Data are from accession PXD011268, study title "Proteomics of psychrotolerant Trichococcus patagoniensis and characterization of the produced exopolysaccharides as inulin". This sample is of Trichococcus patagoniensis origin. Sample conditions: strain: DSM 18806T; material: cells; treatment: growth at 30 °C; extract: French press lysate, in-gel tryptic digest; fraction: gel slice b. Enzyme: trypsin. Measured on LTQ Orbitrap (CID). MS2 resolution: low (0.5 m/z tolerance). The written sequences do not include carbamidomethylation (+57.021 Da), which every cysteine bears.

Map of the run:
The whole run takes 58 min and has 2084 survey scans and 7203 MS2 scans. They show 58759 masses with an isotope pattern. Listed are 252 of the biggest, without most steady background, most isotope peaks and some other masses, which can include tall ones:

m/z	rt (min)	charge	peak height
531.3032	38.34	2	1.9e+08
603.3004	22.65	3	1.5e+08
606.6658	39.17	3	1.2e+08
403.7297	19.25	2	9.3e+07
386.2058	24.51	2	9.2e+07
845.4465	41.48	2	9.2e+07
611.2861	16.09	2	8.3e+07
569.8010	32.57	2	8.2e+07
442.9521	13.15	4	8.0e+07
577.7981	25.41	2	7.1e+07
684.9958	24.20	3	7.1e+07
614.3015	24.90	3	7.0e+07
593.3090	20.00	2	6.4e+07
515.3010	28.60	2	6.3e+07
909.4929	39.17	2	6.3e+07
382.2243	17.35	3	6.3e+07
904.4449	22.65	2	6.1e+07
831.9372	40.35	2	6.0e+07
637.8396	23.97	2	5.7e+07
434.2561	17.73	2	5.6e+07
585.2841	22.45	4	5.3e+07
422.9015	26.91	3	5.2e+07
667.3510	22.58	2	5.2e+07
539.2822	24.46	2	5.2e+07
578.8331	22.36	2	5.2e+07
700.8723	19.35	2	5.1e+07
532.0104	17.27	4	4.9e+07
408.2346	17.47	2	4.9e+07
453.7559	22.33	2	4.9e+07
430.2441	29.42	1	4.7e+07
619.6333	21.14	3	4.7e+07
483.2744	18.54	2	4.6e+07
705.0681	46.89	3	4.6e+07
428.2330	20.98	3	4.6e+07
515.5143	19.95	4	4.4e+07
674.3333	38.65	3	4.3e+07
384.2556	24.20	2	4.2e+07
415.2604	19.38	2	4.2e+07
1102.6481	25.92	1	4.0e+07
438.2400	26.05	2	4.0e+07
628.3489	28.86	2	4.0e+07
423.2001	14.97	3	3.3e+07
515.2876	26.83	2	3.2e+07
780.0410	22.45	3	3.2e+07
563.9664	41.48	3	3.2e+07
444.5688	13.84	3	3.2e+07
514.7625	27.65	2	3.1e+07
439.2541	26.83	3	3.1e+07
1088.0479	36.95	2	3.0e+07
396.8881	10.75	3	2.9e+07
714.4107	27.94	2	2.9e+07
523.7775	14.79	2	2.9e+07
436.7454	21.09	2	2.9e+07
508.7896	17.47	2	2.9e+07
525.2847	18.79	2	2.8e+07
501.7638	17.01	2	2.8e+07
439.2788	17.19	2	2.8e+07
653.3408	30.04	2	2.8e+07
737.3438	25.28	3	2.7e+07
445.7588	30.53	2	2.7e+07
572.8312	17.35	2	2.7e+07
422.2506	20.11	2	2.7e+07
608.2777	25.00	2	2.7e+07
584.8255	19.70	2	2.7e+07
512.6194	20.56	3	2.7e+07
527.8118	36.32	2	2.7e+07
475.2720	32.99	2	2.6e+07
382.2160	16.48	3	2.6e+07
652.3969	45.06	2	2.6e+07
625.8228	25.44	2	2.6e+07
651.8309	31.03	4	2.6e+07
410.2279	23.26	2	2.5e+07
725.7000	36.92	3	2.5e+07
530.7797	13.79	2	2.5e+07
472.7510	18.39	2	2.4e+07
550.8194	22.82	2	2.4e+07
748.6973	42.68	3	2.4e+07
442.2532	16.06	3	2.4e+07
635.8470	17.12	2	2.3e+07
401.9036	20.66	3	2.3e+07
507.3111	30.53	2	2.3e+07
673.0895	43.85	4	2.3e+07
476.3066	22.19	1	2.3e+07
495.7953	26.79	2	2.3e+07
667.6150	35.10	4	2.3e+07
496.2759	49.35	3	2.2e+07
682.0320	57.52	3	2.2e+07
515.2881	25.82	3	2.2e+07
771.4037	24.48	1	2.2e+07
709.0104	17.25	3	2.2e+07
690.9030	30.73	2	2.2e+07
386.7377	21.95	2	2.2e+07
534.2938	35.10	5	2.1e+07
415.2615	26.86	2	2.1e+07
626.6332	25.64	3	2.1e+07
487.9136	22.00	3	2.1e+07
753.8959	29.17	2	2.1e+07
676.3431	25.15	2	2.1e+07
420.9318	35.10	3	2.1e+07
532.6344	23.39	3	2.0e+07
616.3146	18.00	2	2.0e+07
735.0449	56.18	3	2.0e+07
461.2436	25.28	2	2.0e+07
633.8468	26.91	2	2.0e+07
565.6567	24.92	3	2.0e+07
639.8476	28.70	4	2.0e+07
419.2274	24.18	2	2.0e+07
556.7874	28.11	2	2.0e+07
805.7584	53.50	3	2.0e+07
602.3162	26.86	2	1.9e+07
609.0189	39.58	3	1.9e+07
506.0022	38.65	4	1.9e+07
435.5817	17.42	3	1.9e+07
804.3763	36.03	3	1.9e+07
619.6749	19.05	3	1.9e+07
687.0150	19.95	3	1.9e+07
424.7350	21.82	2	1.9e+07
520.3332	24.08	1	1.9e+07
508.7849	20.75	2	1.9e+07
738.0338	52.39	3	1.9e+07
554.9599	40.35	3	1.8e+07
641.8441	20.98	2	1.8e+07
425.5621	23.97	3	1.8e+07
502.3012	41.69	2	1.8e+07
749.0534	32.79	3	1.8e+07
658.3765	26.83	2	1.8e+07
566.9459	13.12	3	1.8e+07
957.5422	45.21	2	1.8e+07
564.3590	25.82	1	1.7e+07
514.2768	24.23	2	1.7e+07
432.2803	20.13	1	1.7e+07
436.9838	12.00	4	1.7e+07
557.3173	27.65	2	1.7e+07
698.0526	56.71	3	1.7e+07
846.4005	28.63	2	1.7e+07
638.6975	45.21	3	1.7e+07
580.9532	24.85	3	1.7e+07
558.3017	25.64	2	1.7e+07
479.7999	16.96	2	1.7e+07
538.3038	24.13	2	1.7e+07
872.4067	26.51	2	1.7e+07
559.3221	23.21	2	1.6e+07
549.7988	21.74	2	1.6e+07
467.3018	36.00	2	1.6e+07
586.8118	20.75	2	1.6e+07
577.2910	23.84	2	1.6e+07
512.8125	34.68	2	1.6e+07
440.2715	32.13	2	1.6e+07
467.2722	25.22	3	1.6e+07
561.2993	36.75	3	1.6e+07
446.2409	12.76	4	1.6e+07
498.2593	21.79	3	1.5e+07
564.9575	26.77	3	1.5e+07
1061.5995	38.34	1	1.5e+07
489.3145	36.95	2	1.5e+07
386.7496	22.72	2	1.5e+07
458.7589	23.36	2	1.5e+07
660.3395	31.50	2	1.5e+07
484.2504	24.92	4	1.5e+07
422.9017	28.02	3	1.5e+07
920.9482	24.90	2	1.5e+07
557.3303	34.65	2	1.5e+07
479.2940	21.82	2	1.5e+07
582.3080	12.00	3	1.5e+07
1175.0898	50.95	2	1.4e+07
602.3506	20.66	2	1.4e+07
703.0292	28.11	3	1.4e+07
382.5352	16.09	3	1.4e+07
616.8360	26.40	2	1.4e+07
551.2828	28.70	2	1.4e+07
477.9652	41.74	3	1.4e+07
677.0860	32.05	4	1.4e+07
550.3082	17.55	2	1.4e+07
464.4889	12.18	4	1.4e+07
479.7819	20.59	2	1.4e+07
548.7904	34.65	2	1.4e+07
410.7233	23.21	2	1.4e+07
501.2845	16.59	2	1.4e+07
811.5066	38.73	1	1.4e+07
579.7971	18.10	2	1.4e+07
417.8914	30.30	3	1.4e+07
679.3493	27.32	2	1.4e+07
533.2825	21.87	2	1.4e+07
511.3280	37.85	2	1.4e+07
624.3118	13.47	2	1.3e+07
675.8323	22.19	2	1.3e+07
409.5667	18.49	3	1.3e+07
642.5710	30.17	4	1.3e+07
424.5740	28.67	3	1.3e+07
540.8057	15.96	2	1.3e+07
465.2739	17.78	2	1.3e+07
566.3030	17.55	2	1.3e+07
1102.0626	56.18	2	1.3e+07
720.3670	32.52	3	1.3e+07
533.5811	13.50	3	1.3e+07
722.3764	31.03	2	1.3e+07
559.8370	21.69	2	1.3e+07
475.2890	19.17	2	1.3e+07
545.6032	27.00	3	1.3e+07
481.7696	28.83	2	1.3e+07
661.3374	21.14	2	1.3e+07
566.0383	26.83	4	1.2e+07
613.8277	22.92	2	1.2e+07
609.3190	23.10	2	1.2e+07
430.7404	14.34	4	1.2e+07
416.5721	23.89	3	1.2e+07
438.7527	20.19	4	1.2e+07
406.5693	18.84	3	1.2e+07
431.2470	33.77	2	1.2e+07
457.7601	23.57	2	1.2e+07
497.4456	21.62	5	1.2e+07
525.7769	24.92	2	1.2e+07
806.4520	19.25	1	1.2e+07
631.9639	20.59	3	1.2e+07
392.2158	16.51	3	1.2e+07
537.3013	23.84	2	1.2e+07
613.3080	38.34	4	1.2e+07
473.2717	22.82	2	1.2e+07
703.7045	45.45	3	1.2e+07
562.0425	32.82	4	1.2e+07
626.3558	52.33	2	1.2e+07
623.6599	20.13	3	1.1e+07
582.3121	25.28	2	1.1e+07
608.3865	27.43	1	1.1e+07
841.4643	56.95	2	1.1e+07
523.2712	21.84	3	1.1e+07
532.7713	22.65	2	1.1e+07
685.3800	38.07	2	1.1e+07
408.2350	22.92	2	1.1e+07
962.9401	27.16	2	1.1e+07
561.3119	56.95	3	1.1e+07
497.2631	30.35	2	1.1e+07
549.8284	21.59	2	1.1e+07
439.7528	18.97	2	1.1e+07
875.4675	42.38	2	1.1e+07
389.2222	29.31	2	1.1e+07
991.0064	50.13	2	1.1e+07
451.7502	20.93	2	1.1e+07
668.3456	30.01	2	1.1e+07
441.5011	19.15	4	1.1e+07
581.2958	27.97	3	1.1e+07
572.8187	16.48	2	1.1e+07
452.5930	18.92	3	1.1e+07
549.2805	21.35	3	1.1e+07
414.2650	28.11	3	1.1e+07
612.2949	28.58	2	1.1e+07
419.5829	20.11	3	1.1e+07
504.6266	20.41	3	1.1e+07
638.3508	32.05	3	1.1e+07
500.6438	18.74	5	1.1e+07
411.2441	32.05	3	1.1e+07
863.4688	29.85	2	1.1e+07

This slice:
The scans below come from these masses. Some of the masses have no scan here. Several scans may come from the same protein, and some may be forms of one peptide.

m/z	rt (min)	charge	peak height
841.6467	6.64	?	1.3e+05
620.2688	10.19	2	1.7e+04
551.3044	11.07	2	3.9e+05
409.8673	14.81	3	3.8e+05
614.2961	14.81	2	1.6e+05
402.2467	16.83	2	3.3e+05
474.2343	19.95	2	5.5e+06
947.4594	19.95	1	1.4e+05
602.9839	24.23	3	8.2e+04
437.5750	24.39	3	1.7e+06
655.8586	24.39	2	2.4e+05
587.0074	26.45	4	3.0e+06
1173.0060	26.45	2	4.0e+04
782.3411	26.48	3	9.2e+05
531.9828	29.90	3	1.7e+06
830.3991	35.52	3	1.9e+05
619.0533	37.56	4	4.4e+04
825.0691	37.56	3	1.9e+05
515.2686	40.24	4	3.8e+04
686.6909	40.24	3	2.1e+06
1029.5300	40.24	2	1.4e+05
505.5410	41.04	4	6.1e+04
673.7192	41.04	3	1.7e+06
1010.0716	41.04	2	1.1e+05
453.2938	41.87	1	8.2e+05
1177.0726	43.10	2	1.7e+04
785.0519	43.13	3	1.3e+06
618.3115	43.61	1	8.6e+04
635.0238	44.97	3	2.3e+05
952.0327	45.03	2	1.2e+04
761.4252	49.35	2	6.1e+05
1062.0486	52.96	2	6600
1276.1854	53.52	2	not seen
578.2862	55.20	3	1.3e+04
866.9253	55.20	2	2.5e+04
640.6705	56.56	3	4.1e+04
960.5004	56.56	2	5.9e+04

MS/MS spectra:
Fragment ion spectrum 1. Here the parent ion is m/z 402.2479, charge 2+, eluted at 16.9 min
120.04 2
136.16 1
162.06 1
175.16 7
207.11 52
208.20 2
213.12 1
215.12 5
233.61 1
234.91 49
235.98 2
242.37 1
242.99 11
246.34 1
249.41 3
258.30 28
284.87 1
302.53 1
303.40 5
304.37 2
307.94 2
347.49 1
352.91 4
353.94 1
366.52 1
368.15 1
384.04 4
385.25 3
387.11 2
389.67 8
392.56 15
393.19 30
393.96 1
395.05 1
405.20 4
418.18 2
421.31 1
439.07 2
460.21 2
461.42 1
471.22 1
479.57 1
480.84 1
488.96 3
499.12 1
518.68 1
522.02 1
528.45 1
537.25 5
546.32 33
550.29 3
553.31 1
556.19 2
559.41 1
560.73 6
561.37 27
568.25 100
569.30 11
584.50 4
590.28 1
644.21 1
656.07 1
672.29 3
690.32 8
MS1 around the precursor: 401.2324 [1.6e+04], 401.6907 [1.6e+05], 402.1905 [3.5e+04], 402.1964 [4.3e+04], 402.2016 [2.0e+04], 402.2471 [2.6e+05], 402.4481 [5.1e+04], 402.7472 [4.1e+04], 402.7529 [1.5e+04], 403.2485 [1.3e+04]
Peak assignments: 561.37 -> y5, 690.32 -> y6 +E, 242.99 -> b2 +IE, 672.29 -> y6-H2O, 439.07 -> b4-H2O, 215.12 -> a2, 393.19 -> p-H2O++
Possible sequences: {"IETIVTK": 0.70, "anything else": 0.30}
Protein: Formate--tetrahydrofolate ligase (fhs, A0A2T5IKT3), if the peptide is right

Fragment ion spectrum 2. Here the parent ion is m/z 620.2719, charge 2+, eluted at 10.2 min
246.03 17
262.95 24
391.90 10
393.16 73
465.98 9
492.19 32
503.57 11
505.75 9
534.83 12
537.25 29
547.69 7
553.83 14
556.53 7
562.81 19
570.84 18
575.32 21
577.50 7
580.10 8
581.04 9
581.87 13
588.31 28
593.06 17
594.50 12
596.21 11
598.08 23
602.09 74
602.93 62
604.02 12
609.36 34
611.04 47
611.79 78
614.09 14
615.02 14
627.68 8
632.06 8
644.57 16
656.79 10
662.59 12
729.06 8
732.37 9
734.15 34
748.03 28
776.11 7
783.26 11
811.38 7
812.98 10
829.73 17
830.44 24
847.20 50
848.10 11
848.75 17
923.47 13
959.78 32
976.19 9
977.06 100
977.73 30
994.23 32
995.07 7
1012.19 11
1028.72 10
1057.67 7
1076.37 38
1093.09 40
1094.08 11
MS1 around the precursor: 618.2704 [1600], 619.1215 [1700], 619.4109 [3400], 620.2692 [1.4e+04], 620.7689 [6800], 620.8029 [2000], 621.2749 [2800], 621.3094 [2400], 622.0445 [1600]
Peak assignments: 246.03 -> y2 +VK, 393.16 -> y3 +M[+15.9949], 492.19 -> y4 +V, 734.15 -> y6 +NQ, 977.06 -> y8 +EN, 562.81 -> y9++ +M[+15.9949], 262.95 -> b2 +DM[+15.9949], 391.90 -> b3 +E, 748.03 -> b6 +NNQ, 847.20 -> b7 +V, 994.23 -> b8 +M[+15.9949], 1093.09 -> b9 +V, 602.09 -> b5-H2O, 976.19 -> b8-H2O, 611.04 -> p-H2O++, 848.10 -> b7 iso1, 995.07 -> b8 iso1, 1094.08 -> b9 iso1
Possible sequences: {"DM[+15.9949]ENNQVM[+15.9949]VK": 0.99}
Protein: Proline--tRNA ligase (proS, A0A2T5I971)

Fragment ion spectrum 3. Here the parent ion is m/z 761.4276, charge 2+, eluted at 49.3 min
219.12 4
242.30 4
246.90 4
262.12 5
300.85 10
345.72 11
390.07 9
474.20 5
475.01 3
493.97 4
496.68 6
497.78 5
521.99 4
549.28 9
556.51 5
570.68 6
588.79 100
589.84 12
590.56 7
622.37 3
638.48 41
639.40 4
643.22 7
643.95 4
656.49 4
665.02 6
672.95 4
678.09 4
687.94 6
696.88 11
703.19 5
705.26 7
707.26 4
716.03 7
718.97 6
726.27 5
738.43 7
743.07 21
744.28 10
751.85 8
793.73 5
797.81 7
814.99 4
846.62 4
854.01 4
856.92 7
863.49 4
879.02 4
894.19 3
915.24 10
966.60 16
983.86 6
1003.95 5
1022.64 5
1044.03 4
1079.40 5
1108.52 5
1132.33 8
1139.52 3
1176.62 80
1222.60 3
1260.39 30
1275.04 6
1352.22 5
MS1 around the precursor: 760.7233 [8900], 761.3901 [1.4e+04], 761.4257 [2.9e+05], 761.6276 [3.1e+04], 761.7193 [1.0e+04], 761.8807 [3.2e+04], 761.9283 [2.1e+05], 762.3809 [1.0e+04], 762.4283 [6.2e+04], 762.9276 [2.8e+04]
Peak assignments: 262.12 -> y2 +SR, 390.07 -> y4 +GA, 665.02 -> y6 +FQ, 966.60 -> y9 +STL, 1079.40 -> y10 +I, 1176.62 -> y11 +P, 588.79 -> y11++, 638.48 -> y12++ +V, 687.94 -> y13++ +V, 246.90 -> b2 +FV, 643.22 -> b6, 1132.33 -> b10, 1260.39 -> b12 +GA, 726.27 -> b7-H2O, 219.12 -> a2
Possible sequences: {"FVVPISTLFQGASR": 0.99}
Protein: 3-phosphoshikimate 1-carboxyvinyltransferase (aroA, A0A2T5IN57)

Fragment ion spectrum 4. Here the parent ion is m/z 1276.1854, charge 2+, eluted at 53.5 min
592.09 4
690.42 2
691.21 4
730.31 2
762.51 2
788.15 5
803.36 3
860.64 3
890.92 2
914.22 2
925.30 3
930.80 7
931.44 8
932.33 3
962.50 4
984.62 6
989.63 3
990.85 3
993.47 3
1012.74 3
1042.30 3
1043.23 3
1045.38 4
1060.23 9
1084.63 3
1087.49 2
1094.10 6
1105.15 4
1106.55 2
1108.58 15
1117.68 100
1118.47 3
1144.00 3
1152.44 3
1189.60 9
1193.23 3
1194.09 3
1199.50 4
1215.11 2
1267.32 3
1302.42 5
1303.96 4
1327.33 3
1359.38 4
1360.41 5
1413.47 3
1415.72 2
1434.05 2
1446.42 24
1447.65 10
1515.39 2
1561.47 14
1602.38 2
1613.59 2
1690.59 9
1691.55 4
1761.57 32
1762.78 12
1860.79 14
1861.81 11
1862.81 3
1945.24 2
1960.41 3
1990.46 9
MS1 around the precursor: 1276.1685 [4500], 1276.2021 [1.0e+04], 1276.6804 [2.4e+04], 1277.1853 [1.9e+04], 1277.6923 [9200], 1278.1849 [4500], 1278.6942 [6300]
Peak assignments: 803.36 -> y7, 1060.23 -> y9 +EK, 1189.60 -> y10 +E, 1302.42 -> y11 +I, 1359.38 -> y12 +G, 1446.42 -> y13 +S, 1561.47 -> y14 +D, 1690.59 -> y15 +E, 1761.57 -> y16 +A, 1860.79 -> y17 +V, 930.80 -> y17++, 1117.68 -> y20++ +PLY, 691.21 -> b6, 1105.15 -> b10, 914.22 -> y8-NH3, 1042.30 -> y9-H2O, 1043.23 -> y9-NH3, 1108.58 -> y20-H2O++, 1602.38 -> b15-H2O, 931.44 -> y8 or b17++, 1691.55 -> y15 iso1, 1861.81 -> y17 iso1
Possible sequences: {"AFVPLYVAEDSGIEEKIETIVTK": 0.99}
Protein: Formate--tetrahydrofolate ligase (fhs, A0A2T5IKT3)

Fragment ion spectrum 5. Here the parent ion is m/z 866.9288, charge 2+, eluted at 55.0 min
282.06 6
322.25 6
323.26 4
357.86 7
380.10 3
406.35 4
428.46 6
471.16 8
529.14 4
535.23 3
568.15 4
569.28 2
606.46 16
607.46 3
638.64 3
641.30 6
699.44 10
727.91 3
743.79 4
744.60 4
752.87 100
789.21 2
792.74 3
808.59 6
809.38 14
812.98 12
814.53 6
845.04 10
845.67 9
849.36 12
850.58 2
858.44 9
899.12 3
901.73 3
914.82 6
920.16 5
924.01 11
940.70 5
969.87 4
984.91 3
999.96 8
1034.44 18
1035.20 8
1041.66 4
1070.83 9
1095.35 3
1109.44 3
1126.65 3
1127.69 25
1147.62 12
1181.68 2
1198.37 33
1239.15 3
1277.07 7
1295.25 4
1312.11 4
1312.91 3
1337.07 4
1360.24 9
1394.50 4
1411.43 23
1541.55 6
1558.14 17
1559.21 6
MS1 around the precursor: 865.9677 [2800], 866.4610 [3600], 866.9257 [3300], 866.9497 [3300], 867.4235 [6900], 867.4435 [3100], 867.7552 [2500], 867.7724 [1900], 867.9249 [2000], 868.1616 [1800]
Peak assignments: 322.25 -> y2 +FR, 535.23 -> y4 +NV, 606.46 -> y5 +A, 1034.44 -> y8 +NQW, 1147.62 -> y9 +I, 752.87 -> y12++ +PME, 809.38 -> y13++ +L, 699.44 -> b6, 1127.69 -> b9 +NQW, 1198.37 -> b10 +A, 1411.43 -> b12 +NV, 1109.44 -> b9-H2O, 1181.68 -> b10-NH3, 607.46 -> y5 iso1
Possible sequences: {"DLPMEINQWANVFR": 0.99}
Protein: Proline--tRNA ligase (proS, A0A2T5I971)

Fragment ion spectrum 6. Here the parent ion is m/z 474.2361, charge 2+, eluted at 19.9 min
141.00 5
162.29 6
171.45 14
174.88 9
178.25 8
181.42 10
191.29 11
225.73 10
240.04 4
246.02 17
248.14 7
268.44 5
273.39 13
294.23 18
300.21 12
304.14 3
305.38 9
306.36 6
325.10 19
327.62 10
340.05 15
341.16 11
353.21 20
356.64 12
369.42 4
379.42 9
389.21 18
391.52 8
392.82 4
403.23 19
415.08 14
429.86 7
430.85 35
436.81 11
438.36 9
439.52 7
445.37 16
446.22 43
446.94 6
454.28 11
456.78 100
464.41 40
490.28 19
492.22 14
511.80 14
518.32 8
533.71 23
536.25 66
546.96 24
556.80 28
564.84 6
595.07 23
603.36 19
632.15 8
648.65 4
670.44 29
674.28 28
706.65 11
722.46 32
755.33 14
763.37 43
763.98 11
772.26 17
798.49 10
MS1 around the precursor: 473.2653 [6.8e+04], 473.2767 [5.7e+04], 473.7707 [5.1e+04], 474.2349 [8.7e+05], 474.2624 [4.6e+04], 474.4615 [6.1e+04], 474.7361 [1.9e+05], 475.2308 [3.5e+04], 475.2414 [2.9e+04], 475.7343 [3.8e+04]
Peak assignments: 763.37 -> y6, 300.21 -> b3 +ALD, 415.08 -> b4 +D, 674.28 -> b6 +MQ, 755.33 -> b7-H2O, 518.32 -> a5
Possible sequences: {"ALDDMQVR": 0.90}
Protein: Proline--tRNA ligase (proS, A0A2T5I971)

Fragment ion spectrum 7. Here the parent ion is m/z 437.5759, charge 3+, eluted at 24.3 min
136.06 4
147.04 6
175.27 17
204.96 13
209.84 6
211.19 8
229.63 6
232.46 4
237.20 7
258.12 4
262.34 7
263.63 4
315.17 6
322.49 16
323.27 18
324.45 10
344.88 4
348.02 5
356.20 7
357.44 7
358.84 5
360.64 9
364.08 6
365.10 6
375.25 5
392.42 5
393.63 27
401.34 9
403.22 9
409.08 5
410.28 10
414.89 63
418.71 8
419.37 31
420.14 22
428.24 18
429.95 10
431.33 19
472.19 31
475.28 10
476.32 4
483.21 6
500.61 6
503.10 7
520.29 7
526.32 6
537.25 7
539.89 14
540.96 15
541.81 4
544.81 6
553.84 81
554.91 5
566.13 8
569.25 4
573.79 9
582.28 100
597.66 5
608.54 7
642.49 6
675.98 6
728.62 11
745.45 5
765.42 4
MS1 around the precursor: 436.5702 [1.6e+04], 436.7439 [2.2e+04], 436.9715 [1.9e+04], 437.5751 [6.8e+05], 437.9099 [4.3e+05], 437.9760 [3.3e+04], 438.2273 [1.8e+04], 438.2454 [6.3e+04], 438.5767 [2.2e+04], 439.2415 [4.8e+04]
Peak assignments: 147.04 -> y1 +K, 322.49 -> y6++, 414.89 -> y8++ +GK, 472.19 -> y9++ +D, 553.84 -> y10++ +Y, 582.28 -> y11++ +G, 204.96 -> b2 +FG, 483.21 -> b4 +YD, 526.32 -> b10++, 136.06 -> imm. Y
Possible sequences: {"FGYDGKGQVVLK": 0.99}
Protein: N5-carboxyaminoimidazole ribonucleotide synthase (purK, A0A2T5IIL4)

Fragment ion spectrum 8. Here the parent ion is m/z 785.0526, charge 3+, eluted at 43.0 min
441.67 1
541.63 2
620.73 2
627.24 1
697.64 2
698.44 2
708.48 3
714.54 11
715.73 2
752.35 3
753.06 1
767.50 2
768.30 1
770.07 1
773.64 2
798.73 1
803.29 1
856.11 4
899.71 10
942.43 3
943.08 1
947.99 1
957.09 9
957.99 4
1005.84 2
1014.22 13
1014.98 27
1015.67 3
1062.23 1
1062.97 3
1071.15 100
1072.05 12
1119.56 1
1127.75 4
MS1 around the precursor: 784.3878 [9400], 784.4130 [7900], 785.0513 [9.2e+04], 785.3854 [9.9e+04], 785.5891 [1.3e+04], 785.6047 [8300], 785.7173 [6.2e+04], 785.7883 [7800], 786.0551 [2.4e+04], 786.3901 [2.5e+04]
Peak assignments: 620.73 -> y9++, 856.11 -> y14++, 899.71 -> y15++ +S, 957.09 -> y16++ +D, 1014.22 -> y17++ +D, 1071.15 -> y18++ +L, 714.54 -> y18+++, 1127.75 -> y19++ +L, 752.35 -> y19+++, 942.43 -> b9-NH3
Possible sequences: {"VLLDDSDNSPGFKFNEWELK": 0.99}
Protein: Proline--tRNA ligase (proS, A0A2T5I971)

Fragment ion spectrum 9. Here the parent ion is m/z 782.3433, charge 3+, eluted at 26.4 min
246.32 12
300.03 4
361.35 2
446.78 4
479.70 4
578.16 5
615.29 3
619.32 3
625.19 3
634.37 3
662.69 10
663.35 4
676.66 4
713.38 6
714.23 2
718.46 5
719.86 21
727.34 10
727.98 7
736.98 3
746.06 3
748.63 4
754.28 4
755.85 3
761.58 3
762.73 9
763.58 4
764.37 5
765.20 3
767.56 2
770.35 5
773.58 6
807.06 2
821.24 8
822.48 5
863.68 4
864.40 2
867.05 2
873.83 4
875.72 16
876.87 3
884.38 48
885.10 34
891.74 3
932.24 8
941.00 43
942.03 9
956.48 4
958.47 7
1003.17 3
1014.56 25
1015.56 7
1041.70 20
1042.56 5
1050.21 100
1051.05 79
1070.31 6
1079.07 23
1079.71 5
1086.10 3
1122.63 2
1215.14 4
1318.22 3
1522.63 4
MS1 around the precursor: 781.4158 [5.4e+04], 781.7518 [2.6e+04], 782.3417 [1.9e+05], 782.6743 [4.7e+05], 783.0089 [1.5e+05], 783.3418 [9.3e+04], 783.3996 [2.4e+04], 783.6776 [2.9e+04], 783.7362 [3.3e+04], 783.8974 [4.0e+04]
Peak assignments: 246.32 -> y2 +AR, 361.35 -> y3 +D, 619.32 -> y5 +EE, 958.47 -> y8 +HSD, 634.37 -> y11++ +HTA, 727.34 -> y13++ +EG, 884.38 -> y15++ +WQ, 941.00 -> y16++ +L, 1014.56 -> y17++ +F, 1079.07 -> y18++ +E, 719.86 -> y18+++, 1122.63 -> y19++ +S, 578.16 -> b5, 764.37 -> b6 +W, 762.73 -> b13++, 1050.21 -> b18++, 1086.10 -> b19++ +A, 1041.70 -> b18-H2O++, 662.69 -> y12++ or b17+++, 765.20 -> b6 iso1
Possible sequences: {"TSEFLWQEGHTAHSDEEDAR": 0.99}
Protein: Proline--tRNA ligase (proS, A0A2T5I971)

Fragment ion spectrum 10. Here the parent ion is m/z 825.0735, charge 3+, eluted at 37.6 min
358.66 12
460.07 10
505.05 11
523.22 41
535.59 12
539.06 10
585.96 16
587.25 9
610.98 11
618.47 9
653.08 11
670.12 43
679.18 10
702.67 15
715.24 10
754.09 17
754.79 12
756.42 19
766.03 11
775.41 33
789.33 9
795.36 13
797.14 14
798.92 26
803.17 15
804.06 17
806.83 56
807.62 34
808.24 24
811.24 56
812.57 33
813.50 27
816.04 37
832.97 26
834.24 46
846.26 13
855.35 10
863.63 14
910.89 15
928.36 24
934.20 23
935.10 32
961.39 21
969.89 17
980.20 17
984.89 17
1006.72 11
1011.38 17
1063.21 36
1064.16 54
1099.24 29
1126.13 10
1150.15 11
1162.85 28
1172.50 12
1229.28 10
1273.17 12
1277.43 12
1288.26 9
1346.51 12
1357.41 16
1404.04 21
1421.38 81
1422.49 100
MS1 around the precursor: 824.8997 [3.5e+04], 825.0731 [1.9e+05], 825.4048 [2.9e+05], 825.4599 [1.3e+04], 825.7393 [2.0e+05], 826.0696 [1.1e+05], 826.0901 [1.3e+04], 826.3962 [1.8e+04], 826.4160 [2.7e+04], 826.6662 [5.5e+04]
Peak assignments: 505.05 -> y4, 618.47 -> y5 +I, 834.24 -> y7 +SE, 804.06 -> y14++, 910.89 -> y16++ +LT, 928.36 -> b17++, 984.89 -> b18++ +I, 1150.15 -> b21++ +DNT
Possible sequences: {"MGHITILTDDQEATLSEIDNTR": 0.90}
Protein: N5-carboxyaminoimidazole ribonucleotide synthase (purK, A0A2T5IIL4)

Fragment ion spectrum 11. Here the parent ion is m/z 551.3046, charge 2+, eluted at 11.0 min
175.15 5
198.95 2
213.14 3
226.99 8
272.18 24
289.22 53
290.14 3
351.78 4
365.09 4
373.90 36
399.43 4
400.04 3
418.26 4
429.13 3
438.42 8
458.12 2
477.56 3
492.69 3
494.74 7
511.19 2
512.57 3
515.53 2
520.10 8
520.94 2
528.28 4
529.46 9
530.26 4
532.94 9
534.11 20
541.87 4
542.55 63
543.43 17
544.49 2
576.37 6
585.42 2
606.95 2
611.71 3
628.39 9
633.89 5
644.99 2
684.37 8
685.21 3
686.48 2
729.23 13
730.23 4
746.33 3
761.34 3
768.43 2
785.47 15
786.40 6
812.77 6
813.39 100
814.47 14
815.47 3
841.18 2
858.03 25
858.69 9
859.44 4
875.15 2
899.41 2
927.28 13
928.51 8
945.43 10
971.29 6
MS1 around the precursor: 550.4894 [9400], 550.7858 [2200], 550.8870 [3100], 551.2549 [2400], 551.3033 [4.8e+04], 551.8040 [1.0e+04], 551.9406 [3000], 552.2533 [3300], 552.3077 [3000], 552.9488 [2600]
Peak assignments: 175.15 -> y1 +R, 289.22 -> y2 +N, 418.26 -> y3 +E, 746.33 -> y6 +TAR, 373.90 -> y6++, 226.99 -> b2 +LL, 528.28 -> b5 +ETA, 684.37 -> b6 +R, 813.39 -> b7 +E, 927.28 -> b8 +N, 272.18 -> y2-NH3, 628.39 -> y5-NH3, 729.23 -> y6-NH3, 785.47 -> a7, 542.55 -> p-H2O++, 685.21 -> b6 iso1, 730.23 -> y6-NH3 iso1, 814.47 -> b7 iso1
Possible sequences: {"LLETARENR": 0.99}
Protein: Proline--tRNA ligase (proS, A0A2T5I971)

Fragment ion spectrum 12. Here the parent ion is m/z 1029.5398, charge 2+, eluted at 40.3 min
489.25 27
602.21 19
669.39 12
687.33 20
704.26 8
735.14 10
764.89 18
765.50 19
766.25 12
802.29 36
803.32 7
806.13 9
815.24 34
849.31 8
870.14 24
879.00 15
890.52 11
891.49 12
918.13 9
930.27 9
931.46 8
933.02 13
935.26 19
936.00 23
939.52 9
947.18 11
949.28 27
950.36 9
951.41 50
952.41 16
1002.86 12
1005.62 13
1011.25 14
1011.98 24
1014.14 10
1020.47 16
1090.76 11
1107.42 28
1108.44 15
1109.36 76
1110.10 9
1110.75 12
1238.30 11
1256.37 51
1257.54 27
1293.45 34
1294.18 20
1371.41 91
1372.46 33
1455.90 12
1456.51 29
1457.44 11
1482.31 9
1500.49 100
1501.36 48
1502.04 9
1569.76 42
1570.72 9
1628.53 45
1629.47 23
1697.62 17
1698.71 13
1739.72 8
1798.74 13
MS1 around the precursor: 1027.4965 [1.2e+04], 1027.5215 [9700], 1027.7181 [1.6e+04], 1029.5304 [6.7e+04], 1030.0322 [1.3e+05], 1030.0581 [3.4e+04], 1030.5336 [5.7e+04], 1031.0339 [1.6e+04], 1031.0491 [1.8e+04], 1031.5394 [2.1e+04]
Peak assignments: 489.25 -> y4, 602.21 -> y5 +I, 765.50 -> y6 +Y, 951.41 -> y7 +W, 1109.36 -> y9 +SA, 1256.37 -> y10 +F, 1371.41 -> y11 +D, 1500.49 -> y12 +E, 1628.53 -> y13 +K, 815.24 -> y13++, 879.00 -> y14++ +Q, 935.26 -> y15++ +L, 687.33 -> b6, 802.29 -> b7 +D, 949.28 -> b8 +F, 1107.42 -> b10 +SA, 1293.45 -> b11 +W, 1456.51 -> b12 +Y, 1569.76 -> b13 +I, 1697.62 -> b14 +Q, 849.31 -> b14++, 1798.74 -> b15 +T, 1739.72 -> y14-NH3, 669.39 -> b6-H2O, 1020.47 -> p-H2O++, 803.32 -> b7 iso1, 950.36 -> b8 iso1, 952.41 -> y7 iso1, 1108.44 -> b10 iso1, 1257.54 -> y10 iso1, 1372.46 -> y11 iso1, 1457.44 -> b12 iso1, 1501.36 -> y12 iso1, 1570.72 -> b13 iso1, 1629.47 -> y13 iso1, 1698.71 -> b14 iso1
Possible sequences: {"STLQKEDFSAWYIQTIK": 0.99}
Protein: Proline--tRNA ligase (proS, A0A2T5I971)

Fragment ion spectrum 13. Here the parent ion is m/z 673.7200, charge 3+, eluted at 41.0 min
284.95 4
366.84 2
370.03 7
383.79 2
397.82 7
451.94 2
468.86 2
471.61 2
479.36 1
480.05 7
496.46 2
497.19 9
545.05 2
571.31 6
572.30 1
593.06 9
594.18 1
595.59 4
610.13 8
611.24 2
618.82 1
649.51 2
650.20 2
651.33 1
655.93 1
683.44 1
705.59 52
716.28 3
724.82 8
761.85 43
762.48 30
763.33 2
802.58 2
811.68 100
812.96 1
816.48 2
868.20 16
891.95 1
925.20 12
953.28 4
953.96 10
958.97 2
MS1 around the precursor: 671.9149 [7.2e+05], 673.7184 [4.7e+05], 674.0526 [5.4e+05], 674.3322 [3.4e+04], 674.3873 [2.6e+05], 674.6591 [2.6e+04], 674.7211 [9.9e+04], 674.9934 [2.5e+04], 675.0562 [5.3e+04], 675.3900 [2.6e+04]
Peak assignments: 571.31 -> y5, 705.59 -> y12++, 761.85 -> y13++ +I, 811.68 -> y14++ +V, 868.20 -> y15++ +I, 925.20 -> y16++ +N, 953.96 -> y17++ +G, 284.95 -> b3 +IGN, 497.19 -> b5 +IV, 610.13 -> b6 +I, 724.82 -> b13++, 480.05 -> b5-NH3, 593.06 -> b6-NH3, 370.03 -> a4, 572.30 -> y5 iso1, 594.18 -> b6-NH3 iso1, 611.24 -> b6 iso1
Possible sequences: {"IGNIVIGYTFDRVPVTVR": 0.99}
Protein: Formate--tetrahydrofolate ligase (fhs, A0A2T5IKT3)

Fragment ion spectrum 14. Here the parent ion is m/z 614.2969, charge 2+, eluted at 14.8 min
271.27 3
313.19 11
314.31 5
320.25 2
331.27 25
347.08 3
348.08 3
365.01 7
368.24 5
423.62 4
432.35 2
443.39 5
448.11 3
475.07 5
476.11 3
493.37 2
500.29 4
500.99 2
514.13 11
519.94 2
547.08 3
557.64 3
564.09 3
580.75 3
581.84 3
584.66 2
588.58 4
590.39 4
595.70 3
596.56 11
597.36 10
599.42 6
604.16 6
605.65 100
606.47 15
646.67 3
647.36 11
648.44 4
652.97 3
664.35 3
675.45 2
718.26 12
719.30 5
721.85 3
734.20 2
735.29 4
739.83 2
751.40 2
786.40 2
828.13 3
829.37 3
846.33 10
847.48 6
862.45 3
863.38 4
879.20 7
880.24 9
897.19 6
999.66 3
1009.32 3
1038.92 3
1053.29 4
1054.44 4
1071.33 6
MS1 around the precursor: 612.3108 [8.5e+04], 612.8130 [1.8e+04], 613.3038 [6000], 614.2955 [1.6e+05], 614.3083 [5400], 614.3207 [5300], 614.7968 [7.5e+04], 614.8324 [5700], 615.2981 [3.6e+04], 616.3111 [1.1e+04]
Peak assignments: 331.27 -> y2 +RR, 664.35 -> y5 +GFE, 735.29 -> y6 +A, 863.38 -> y7 +Q, 514.13 -> y8++ +Y, 365.01 -> b3 +NSY, 564.09 -> b5 +QA, 897.19 -> b8 +GFE, 1053.29 -> b9 +R, 313.19 -> y2-H2O, 718.26 -> y6-NH3, 846.33 -> y7-NH3, 1009.32 -> y8-NH3, 347.08 -> b3-H2O, 475.07 -> b4-H2O, 547.08 -> b5-NH3, 604.16 -> b6-NH3, 879.20 -> b8-H2O, 880.24 -> b8-NH3, 605.65 -> p-H2O++, 719.30 -> y6-NH3 iso1, 847.48 -> y7-NH3 iso1
Possible sequences: {"NSYQAGFERR": 0.99}
Protein: NADPH-glutathione reductase (C8U37_10558, A0A2T5IMX3)

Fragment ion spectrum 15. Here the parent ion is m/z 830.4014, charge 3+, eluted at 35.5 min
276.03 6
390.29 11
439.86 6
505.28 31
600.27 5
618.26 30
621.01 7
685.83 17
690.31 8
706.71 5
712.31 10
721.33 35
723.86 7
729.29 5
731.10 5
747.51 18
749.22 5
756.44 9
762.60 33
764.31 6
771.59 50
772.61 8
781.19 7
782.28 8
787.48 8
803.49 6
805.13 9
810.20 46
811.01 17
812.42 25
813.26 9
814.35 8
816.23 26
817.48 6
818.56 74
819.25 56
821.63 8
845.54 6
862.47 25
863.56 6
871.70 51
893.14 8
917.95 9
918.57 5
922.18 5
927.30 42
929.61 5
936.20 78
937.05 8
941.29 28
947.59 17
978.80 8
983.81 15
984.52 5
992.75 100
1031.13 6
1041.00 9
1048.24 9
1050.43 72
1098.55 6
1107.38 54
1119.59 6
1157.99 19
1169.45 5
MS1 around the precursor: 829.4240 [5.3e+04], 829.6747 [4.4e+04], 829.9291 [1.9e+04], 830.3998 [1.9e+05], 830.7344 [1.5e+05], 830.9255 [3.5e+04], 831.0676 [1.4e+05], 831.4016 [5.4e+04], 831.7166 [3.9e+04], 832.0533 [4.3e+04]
Relative to scan 10, the neutral mass is about 15.98 Da heavier. Recurring here: scan 10's y4 and y5. Shifted by that mass, divided by the ion's charge: scan 10's b18++ to 992.75, b21++ to 1157.99.
Peak assignments: 390.29 -> y3 +NTR, 505.28 -> y4 +D, 618.26 -> y5 +I, 747.51 -> y6 +E, 947.59 -> y8 +LS, 1119.59 -> y10 +AT, 762.60 -> y20+++, 685.83 -> b12++, 721.33 -> b13++ +A, 871.70 -> b16++ +TLS, 992.75 -> b18++ +EI, 1050.43 -> b19++ +D, 1107.38 -> b20++ +N, 1157.99 -> b21++ +T, 929.61 -> y8-H2O, 845.54 -> y15-H2O++, 712.31 -> b13-H2O++, 1098.55 -> b20-H2O++
Possible sequences: {"M[+15.9949]GHITILTDDQEATLSEIDNTR": 0.99}
Protein: N5-carboxyaminoimidazole ribonucleotide synthase (purK, A0A2T5IIL4)

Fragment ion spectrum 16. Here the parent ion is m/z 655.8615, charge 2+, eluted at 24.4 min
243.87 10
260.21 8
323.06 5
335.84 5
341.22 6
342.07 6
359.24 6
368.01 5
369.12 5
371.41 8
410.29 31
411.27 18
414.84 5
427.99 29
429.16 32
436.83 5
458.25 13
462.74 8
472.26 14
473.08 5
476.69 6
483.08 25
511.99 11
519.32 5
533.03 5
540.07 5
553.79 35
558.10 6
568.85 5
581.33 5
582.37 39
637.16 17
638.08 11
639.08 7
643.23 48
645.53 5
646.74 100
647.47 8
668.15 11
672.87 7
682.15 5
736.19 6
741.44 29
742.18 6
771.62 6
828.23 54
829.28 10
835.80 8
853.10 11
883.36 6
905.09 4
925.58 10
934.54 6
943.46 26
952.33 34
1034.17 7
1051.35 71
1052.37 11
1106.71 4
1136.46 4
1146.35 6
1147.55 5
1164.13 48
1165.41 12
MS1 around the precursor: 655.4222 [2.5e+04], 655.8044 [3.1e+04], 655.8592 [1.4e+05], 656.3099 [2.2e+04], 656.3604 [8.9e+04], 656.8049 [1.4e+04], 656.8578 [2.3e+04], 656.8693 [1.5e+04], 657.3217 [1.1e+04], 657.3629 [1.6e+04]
The same neutral mass as scan 7, at another charge and at about the same time. Shared peaks include that scan's b4, y9++, y10++ and y11++.
Peak assignments: 260.21 -> y2 +LK, 359.24 -> y3 +V, 458.25 -> y4 +V, 643.23 -> y6 +GQ, 828.23 -> y8 +GK, 943.46 -> y9 +D, 472.26 -> y9++, 553.79 -> y10++ +Y, 582.37 -> y11++ +G, 368.01 -> b3 +FGY, 483.08 -> b4 +D, 540.07 -> b5 +G, 668.15 -> b6 +K, 853.10 -> b8 +GQ, 952.33 -> b9 +V, 1051.35 -> b10 +V, 511.99 -> a5, 1136.46 -> a11, 646.74 -> p-H2O++, 829.28 -> y8 iso1, 1052.37 -> b10 iso1
Possible sequences: {"FGYDGKGQVVLK": 0.99}
Protein: N5-carboxyaminoimidazole ribonucleotide synthase (purK, A0A2T5IIL4)

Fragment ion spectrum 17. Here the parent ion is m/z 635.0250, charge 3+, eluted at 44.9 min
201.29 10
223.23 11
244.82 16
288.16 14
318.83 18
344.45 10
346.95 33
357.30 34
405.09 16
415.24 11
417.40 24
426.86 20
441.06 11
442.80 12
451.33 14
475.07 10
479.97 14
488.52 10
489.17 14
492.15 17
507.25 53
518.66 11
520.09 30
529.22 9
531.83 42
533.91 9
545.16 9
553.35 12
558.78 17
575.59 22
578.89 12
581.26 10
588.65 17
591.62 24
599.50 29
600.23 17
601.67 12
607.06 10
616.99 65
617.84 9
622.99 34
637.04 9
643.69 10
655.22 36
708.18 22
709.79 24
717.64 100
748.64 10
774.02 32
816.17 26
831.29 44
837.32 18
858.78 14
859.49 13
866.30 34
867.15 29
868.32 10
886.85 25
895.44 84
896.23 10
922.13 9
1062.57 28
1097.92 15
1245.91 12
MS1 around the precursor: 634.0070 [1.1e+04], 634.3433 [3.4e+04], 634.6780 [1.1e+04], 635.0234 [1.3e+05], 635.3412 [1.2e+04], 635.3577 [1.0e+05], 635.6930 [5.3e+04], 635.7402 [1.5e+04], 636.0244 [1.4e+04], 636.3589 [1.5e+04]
Peak assignments: 553.35 -> y5, 1062.57 -> y10, 531.83 -> y10++, 588.65 -> y11++ +L, 717.64 -> y13++ +EE, 774.02 -> y14++ +I, 831.29 -> y15++ +D, 895.44 -> y17++ +GA, 357.30 -> b4, 599.50 -> b6 +IE
Possible sequences: {"LGADIEELPEGLLIHGVK": 0.99}
Protein: 3-phosphoshikimate 1-carboxyvinyltransferase (aroA, A0A2T5IN57)

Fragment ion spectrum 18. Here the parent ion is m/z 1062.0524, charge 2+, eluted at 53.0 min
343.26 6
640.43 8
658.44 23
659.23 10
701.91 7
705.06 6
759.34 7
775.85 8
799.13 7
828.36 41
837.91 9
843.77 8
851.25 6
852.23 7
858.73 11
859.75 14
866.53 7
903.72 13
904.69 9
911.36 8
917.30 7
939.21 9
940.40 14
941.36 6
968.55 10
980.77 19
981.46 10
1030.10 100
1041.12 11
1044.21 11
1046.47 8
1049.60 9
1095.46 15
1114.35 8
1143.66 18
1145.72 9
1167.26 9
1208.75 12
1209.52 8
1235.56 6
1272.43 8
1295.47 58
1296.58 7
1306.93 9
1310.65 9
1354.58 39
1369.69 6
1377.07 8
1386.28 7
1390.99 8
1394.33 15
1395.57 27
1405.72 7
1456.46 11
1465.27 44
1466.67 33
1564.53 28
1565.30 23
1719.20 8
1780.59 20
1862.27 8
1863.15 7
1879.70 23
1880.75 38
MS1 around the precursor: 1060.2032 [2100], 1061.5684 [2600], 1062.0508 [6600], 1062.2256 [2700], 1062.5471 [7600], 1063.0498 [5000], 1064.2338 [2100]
Peak assignments: 343.26 -> y3 +VPK, 851.25 -> y7, 1095.46 -> y9 +DE, 1208.75 -> y10 +L, 1295.47 -> y11 +S, 1564.53 -> y14 +VAV, 658.44 -> b6, 828.36 -> b8 +AV, 1143.66 -> b11 +SLD, 1272.43 -> b12 +E, 1780.59 -> b16, 1879.70 -> b17 +V, 940.40 -> b17++, 837.91 -> y15-H2O++, 640.43 -> b6-H2O, 1296.58 -> y11 iso1
Possible sequences: {"DLSDKVAVSLDEIM[+15.9949]TFVPK": 0.99}
Protein: Proline--tRNA ligase (proS, A0A2T5I971)

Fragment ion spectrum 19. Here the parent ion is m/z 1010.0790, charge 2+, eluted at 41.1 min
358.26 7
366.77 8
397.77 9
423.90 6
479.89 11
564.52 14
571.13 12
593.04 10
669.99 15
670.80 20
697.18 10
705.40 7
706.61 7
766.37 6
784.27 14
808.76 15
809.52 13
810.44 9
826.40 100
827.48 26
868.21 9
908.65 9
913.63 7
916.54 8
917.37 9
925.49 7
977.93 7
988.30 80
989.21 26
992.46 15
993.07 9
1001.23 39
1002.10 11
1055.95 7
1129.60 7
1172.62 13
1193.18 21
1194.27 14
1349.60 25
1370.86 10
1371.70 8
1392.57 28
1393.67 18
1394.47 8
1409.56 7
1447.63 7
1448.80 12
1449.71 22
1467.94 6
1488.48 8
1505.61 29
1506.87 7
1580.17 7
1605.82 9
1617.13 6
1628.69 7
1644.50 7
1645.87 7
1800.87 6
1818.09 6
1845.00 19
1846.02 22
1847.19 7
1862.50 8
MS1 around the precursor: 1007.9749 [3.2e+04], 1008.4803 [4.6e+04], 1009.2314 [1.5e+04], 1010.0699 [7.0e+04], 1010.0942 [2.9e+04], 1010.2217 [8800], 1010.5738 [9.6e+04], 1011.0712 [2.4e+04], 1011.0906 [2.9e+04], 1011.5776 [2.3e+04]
Same neutral mass as scan 13, in a different charge state and at about the same time. The peaks in common include that scan's y5, y12++ and y15++.
Peak assignments: 571.13 -> y5, 826.40 -> y7 +RV, 1409.56 -> y12, 705.40 -> y12++, 868.21 -> y15++ +IVI, 1349.60 -> b12, 1448.80 -> b13 +V, 1845.00 -> b17, 358.26 -> y3-NH3, 1172.62 -> y10-NH3, 1392.57 -> y12-NH3, 1505.61 -> y13-NH3, 1001.23 -> p-H2O++, 827.48 -> y7 iso1, 1393.67 -> y12-NH3 iso1, 1846.02 -> b17 iso1
Possible sequences: {"IGNIVIGYTFDRVPVTVR": 0.99}
Protein: Formate--tetrahydrofolate ligase (fhs, A0A2T5IKT3)

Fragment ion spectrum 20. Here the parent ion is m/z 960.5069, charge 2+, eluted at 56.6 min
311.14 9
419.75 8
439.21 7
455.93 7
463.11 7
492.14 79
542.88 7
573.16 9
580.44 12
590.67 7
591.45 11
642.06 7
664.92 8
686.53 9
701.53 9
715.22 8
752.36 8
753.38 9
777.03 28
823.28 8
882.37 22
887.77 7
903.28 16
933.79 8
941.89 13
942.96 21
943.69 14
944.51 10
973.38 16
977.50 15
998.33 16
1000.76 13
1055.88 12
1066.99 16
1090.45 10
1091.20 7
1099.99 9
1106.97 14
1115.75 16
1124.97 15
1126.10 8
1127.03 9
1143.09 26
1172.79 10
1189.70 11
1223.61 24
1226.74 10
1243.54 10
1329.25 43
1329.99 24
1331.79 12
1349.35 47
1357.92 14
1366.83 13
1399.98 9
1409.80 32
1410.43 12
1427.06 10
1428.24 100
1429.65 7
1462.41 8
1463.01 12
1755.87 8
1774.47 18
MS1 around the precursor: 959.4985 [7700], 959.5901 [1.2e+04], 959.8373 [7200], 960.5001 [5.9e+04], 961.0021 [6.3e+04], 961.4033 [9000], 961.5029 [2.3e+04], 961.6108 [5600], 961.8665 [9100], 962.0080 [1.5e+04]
Peak assignments: 492.14 -> y4, 777.03 -> y6 +WV, 1090.45 -> y9 +LEA, 1349.35 -> y11 +CV, 1462.41 -> y12 +I, 1143.09 -> b11, 1329.25 -> b12 +W, 1428.24 -> b13 +V, 1410.43 -> b13-H2O, 542.88 -> a6
Possible sequences: {"LAADSICVLEAWVPFTK": 0.99}
Protein: N5-carboxyaminoimidazole ribonucleotide synthase (purK, A0A2T5IIL4)

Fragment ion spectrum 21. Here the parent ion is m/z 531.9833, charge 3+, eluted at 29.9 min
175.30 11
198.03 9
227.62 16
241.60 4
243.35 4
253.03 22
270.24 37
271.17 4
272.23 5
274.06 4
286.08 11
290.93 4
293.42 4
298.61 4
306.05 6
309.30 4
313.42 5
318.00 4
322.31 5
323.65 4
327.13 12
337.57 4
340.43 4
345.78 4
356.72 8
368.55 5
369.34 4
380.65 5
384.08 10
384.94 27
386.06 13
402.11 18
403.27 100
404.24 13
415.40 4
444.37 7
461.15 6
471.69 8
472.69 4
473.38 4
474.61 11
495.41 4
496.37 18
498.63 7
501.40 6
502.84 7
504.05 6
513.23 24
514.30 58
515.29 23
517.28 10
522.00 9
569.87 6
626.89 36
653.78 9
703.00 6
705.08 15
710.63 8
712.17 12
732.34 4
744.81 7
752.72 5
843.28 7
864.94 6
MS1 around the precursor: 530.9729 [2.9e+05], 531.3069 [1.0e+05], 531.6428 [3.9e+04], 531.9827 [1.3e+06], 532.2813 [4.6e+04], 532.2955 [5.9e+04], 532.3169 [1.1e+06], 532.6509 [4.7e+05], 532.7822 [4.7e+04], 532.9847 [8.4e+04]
Peak assignments: -
Possible sequences: unidentified

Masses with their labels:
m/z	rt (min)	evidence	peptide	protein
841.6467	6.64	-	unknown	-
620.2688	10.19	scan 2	DM[+15.9949]ENNQVM[+15.9949]VK	proS
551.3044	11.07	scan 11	LLETARENR	proS
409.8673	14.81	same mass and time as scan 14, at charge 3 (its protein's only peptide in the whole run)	NSYQAGFERR	NADPH-glutathione reductase (A0A2T5IMX3) (rests on one peptide)
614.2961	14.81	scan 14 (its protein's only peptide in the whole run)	NSYQAGFERR	NADPH-glutathione reductase (A0A2T5IMX3) (rests on one peptide)
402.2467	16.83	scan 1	IETIVTK (uncertain)	fhs, if the peptide is right
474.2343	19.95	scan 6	ALDDMQVR	proS
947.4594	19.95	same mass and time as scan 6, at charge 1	ALDDMQVR	proS
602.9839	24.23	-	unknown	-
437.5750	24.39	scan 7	FGYDGKGQVVLK	purK
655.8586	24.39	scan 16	FGYDGKGQVVLK	purK
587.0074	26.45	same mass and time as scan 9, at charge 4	TSEFLWQEGHTAHSDEEDAR	proS
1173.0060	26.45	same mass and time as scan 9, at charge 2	TSEFLWQEGHTAHSDEEDAR	proS
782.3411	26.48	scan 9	TSEFLWQEGHTAHSDEEDAR	proS
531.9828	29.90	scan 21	unknown	-
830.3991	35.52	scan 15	M[+15.9949]GHITILTDDQEATLSEIDNTR	purK
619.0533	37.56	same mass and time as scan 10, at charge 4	MGHITILTDDQEATLSEIDNTR	purK
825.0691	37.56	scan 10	MGHITILTDDQEATLSEIDNTR	purK
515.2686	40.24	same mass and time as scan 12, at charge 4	STLQKEDFSAWYIQTIK	proS
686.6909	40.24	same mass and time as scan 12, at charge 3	STLQKEDFSAWYIQTIK	proS
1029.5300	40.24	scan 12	STLQKEDFSAWYIQTIK	proS
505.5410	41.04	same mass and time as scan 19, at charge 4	IGNIVIGYTFDRVPVTVR	fhs
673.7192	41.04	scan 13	IGNIVIGYTFDRVPVTVR	fhs
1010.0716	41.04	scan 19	IGNIVIGYTFDRVPVTVR	fhs
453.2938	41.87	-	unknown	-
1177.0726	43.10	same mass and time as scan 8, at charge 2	VLLDDSDNSPGFKFNEWELK	proS
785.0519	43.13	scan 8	VLLDDSDNSPGFKFNEWELK	proS
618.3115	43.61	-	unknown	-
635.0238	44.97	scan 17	LGADIEELPEGLLIHGVK	aroA
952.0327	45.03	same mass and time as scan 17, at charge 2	LGADIEELPEGLLIHGVK	aroA
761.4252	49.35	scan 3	FVVPISTLFQGASR	aroA
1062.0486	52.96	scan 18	DLSDKVAVSLDEIM[+15.9949]TFVPK	proS
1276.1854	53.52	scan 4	AFVPLYVAEDSGIEEKIETIVTK	fhs
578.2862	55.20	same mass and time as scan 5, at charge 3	DLPMEINQWANVFR	proS
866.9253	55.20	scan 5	DLPMEINQWANVFR	proS
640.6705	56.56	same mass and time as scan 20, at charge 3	LAADSICVLEAWVPFTK	purK
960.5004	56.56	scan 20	LAADSICVLEAWVPFTK	purK

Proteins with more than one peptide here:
- Scans 2, 5, 6, 8, 9, 11, 12 and 18: 8 peptides of Proline--tRNA ligase (proS, A0A2T5I971). These scans cover residues 2-18, 124-137, 148-167, 317-336, 348-357 and 360-395 of its 479 residues.
- Scans 3 and 17: 2 peptides of 3-phosphoshikimate 1-carboxyvinyltransferase (aroA, A0A2T5IN57). These scans cover residues 105-118 and 356-373 of its 431 residues.
- Scans 4, 13 and 19: 2 peptides of Formate--tetrahydrofolate ligase (fhs, A0A2T5IKT3). These scans cover residues 219-236 and 434-456 of its 558 residues. Scan 1 may belong here too.
- Scans 7, 10, 15, 16 and 20: 3 peptides of N5-carboxyaminoimidazole ribonucleotide synthase (purK, A0A2T5IIL4). These scans cover residues 154-165, 176-192 and 352-373 of its 380 residues.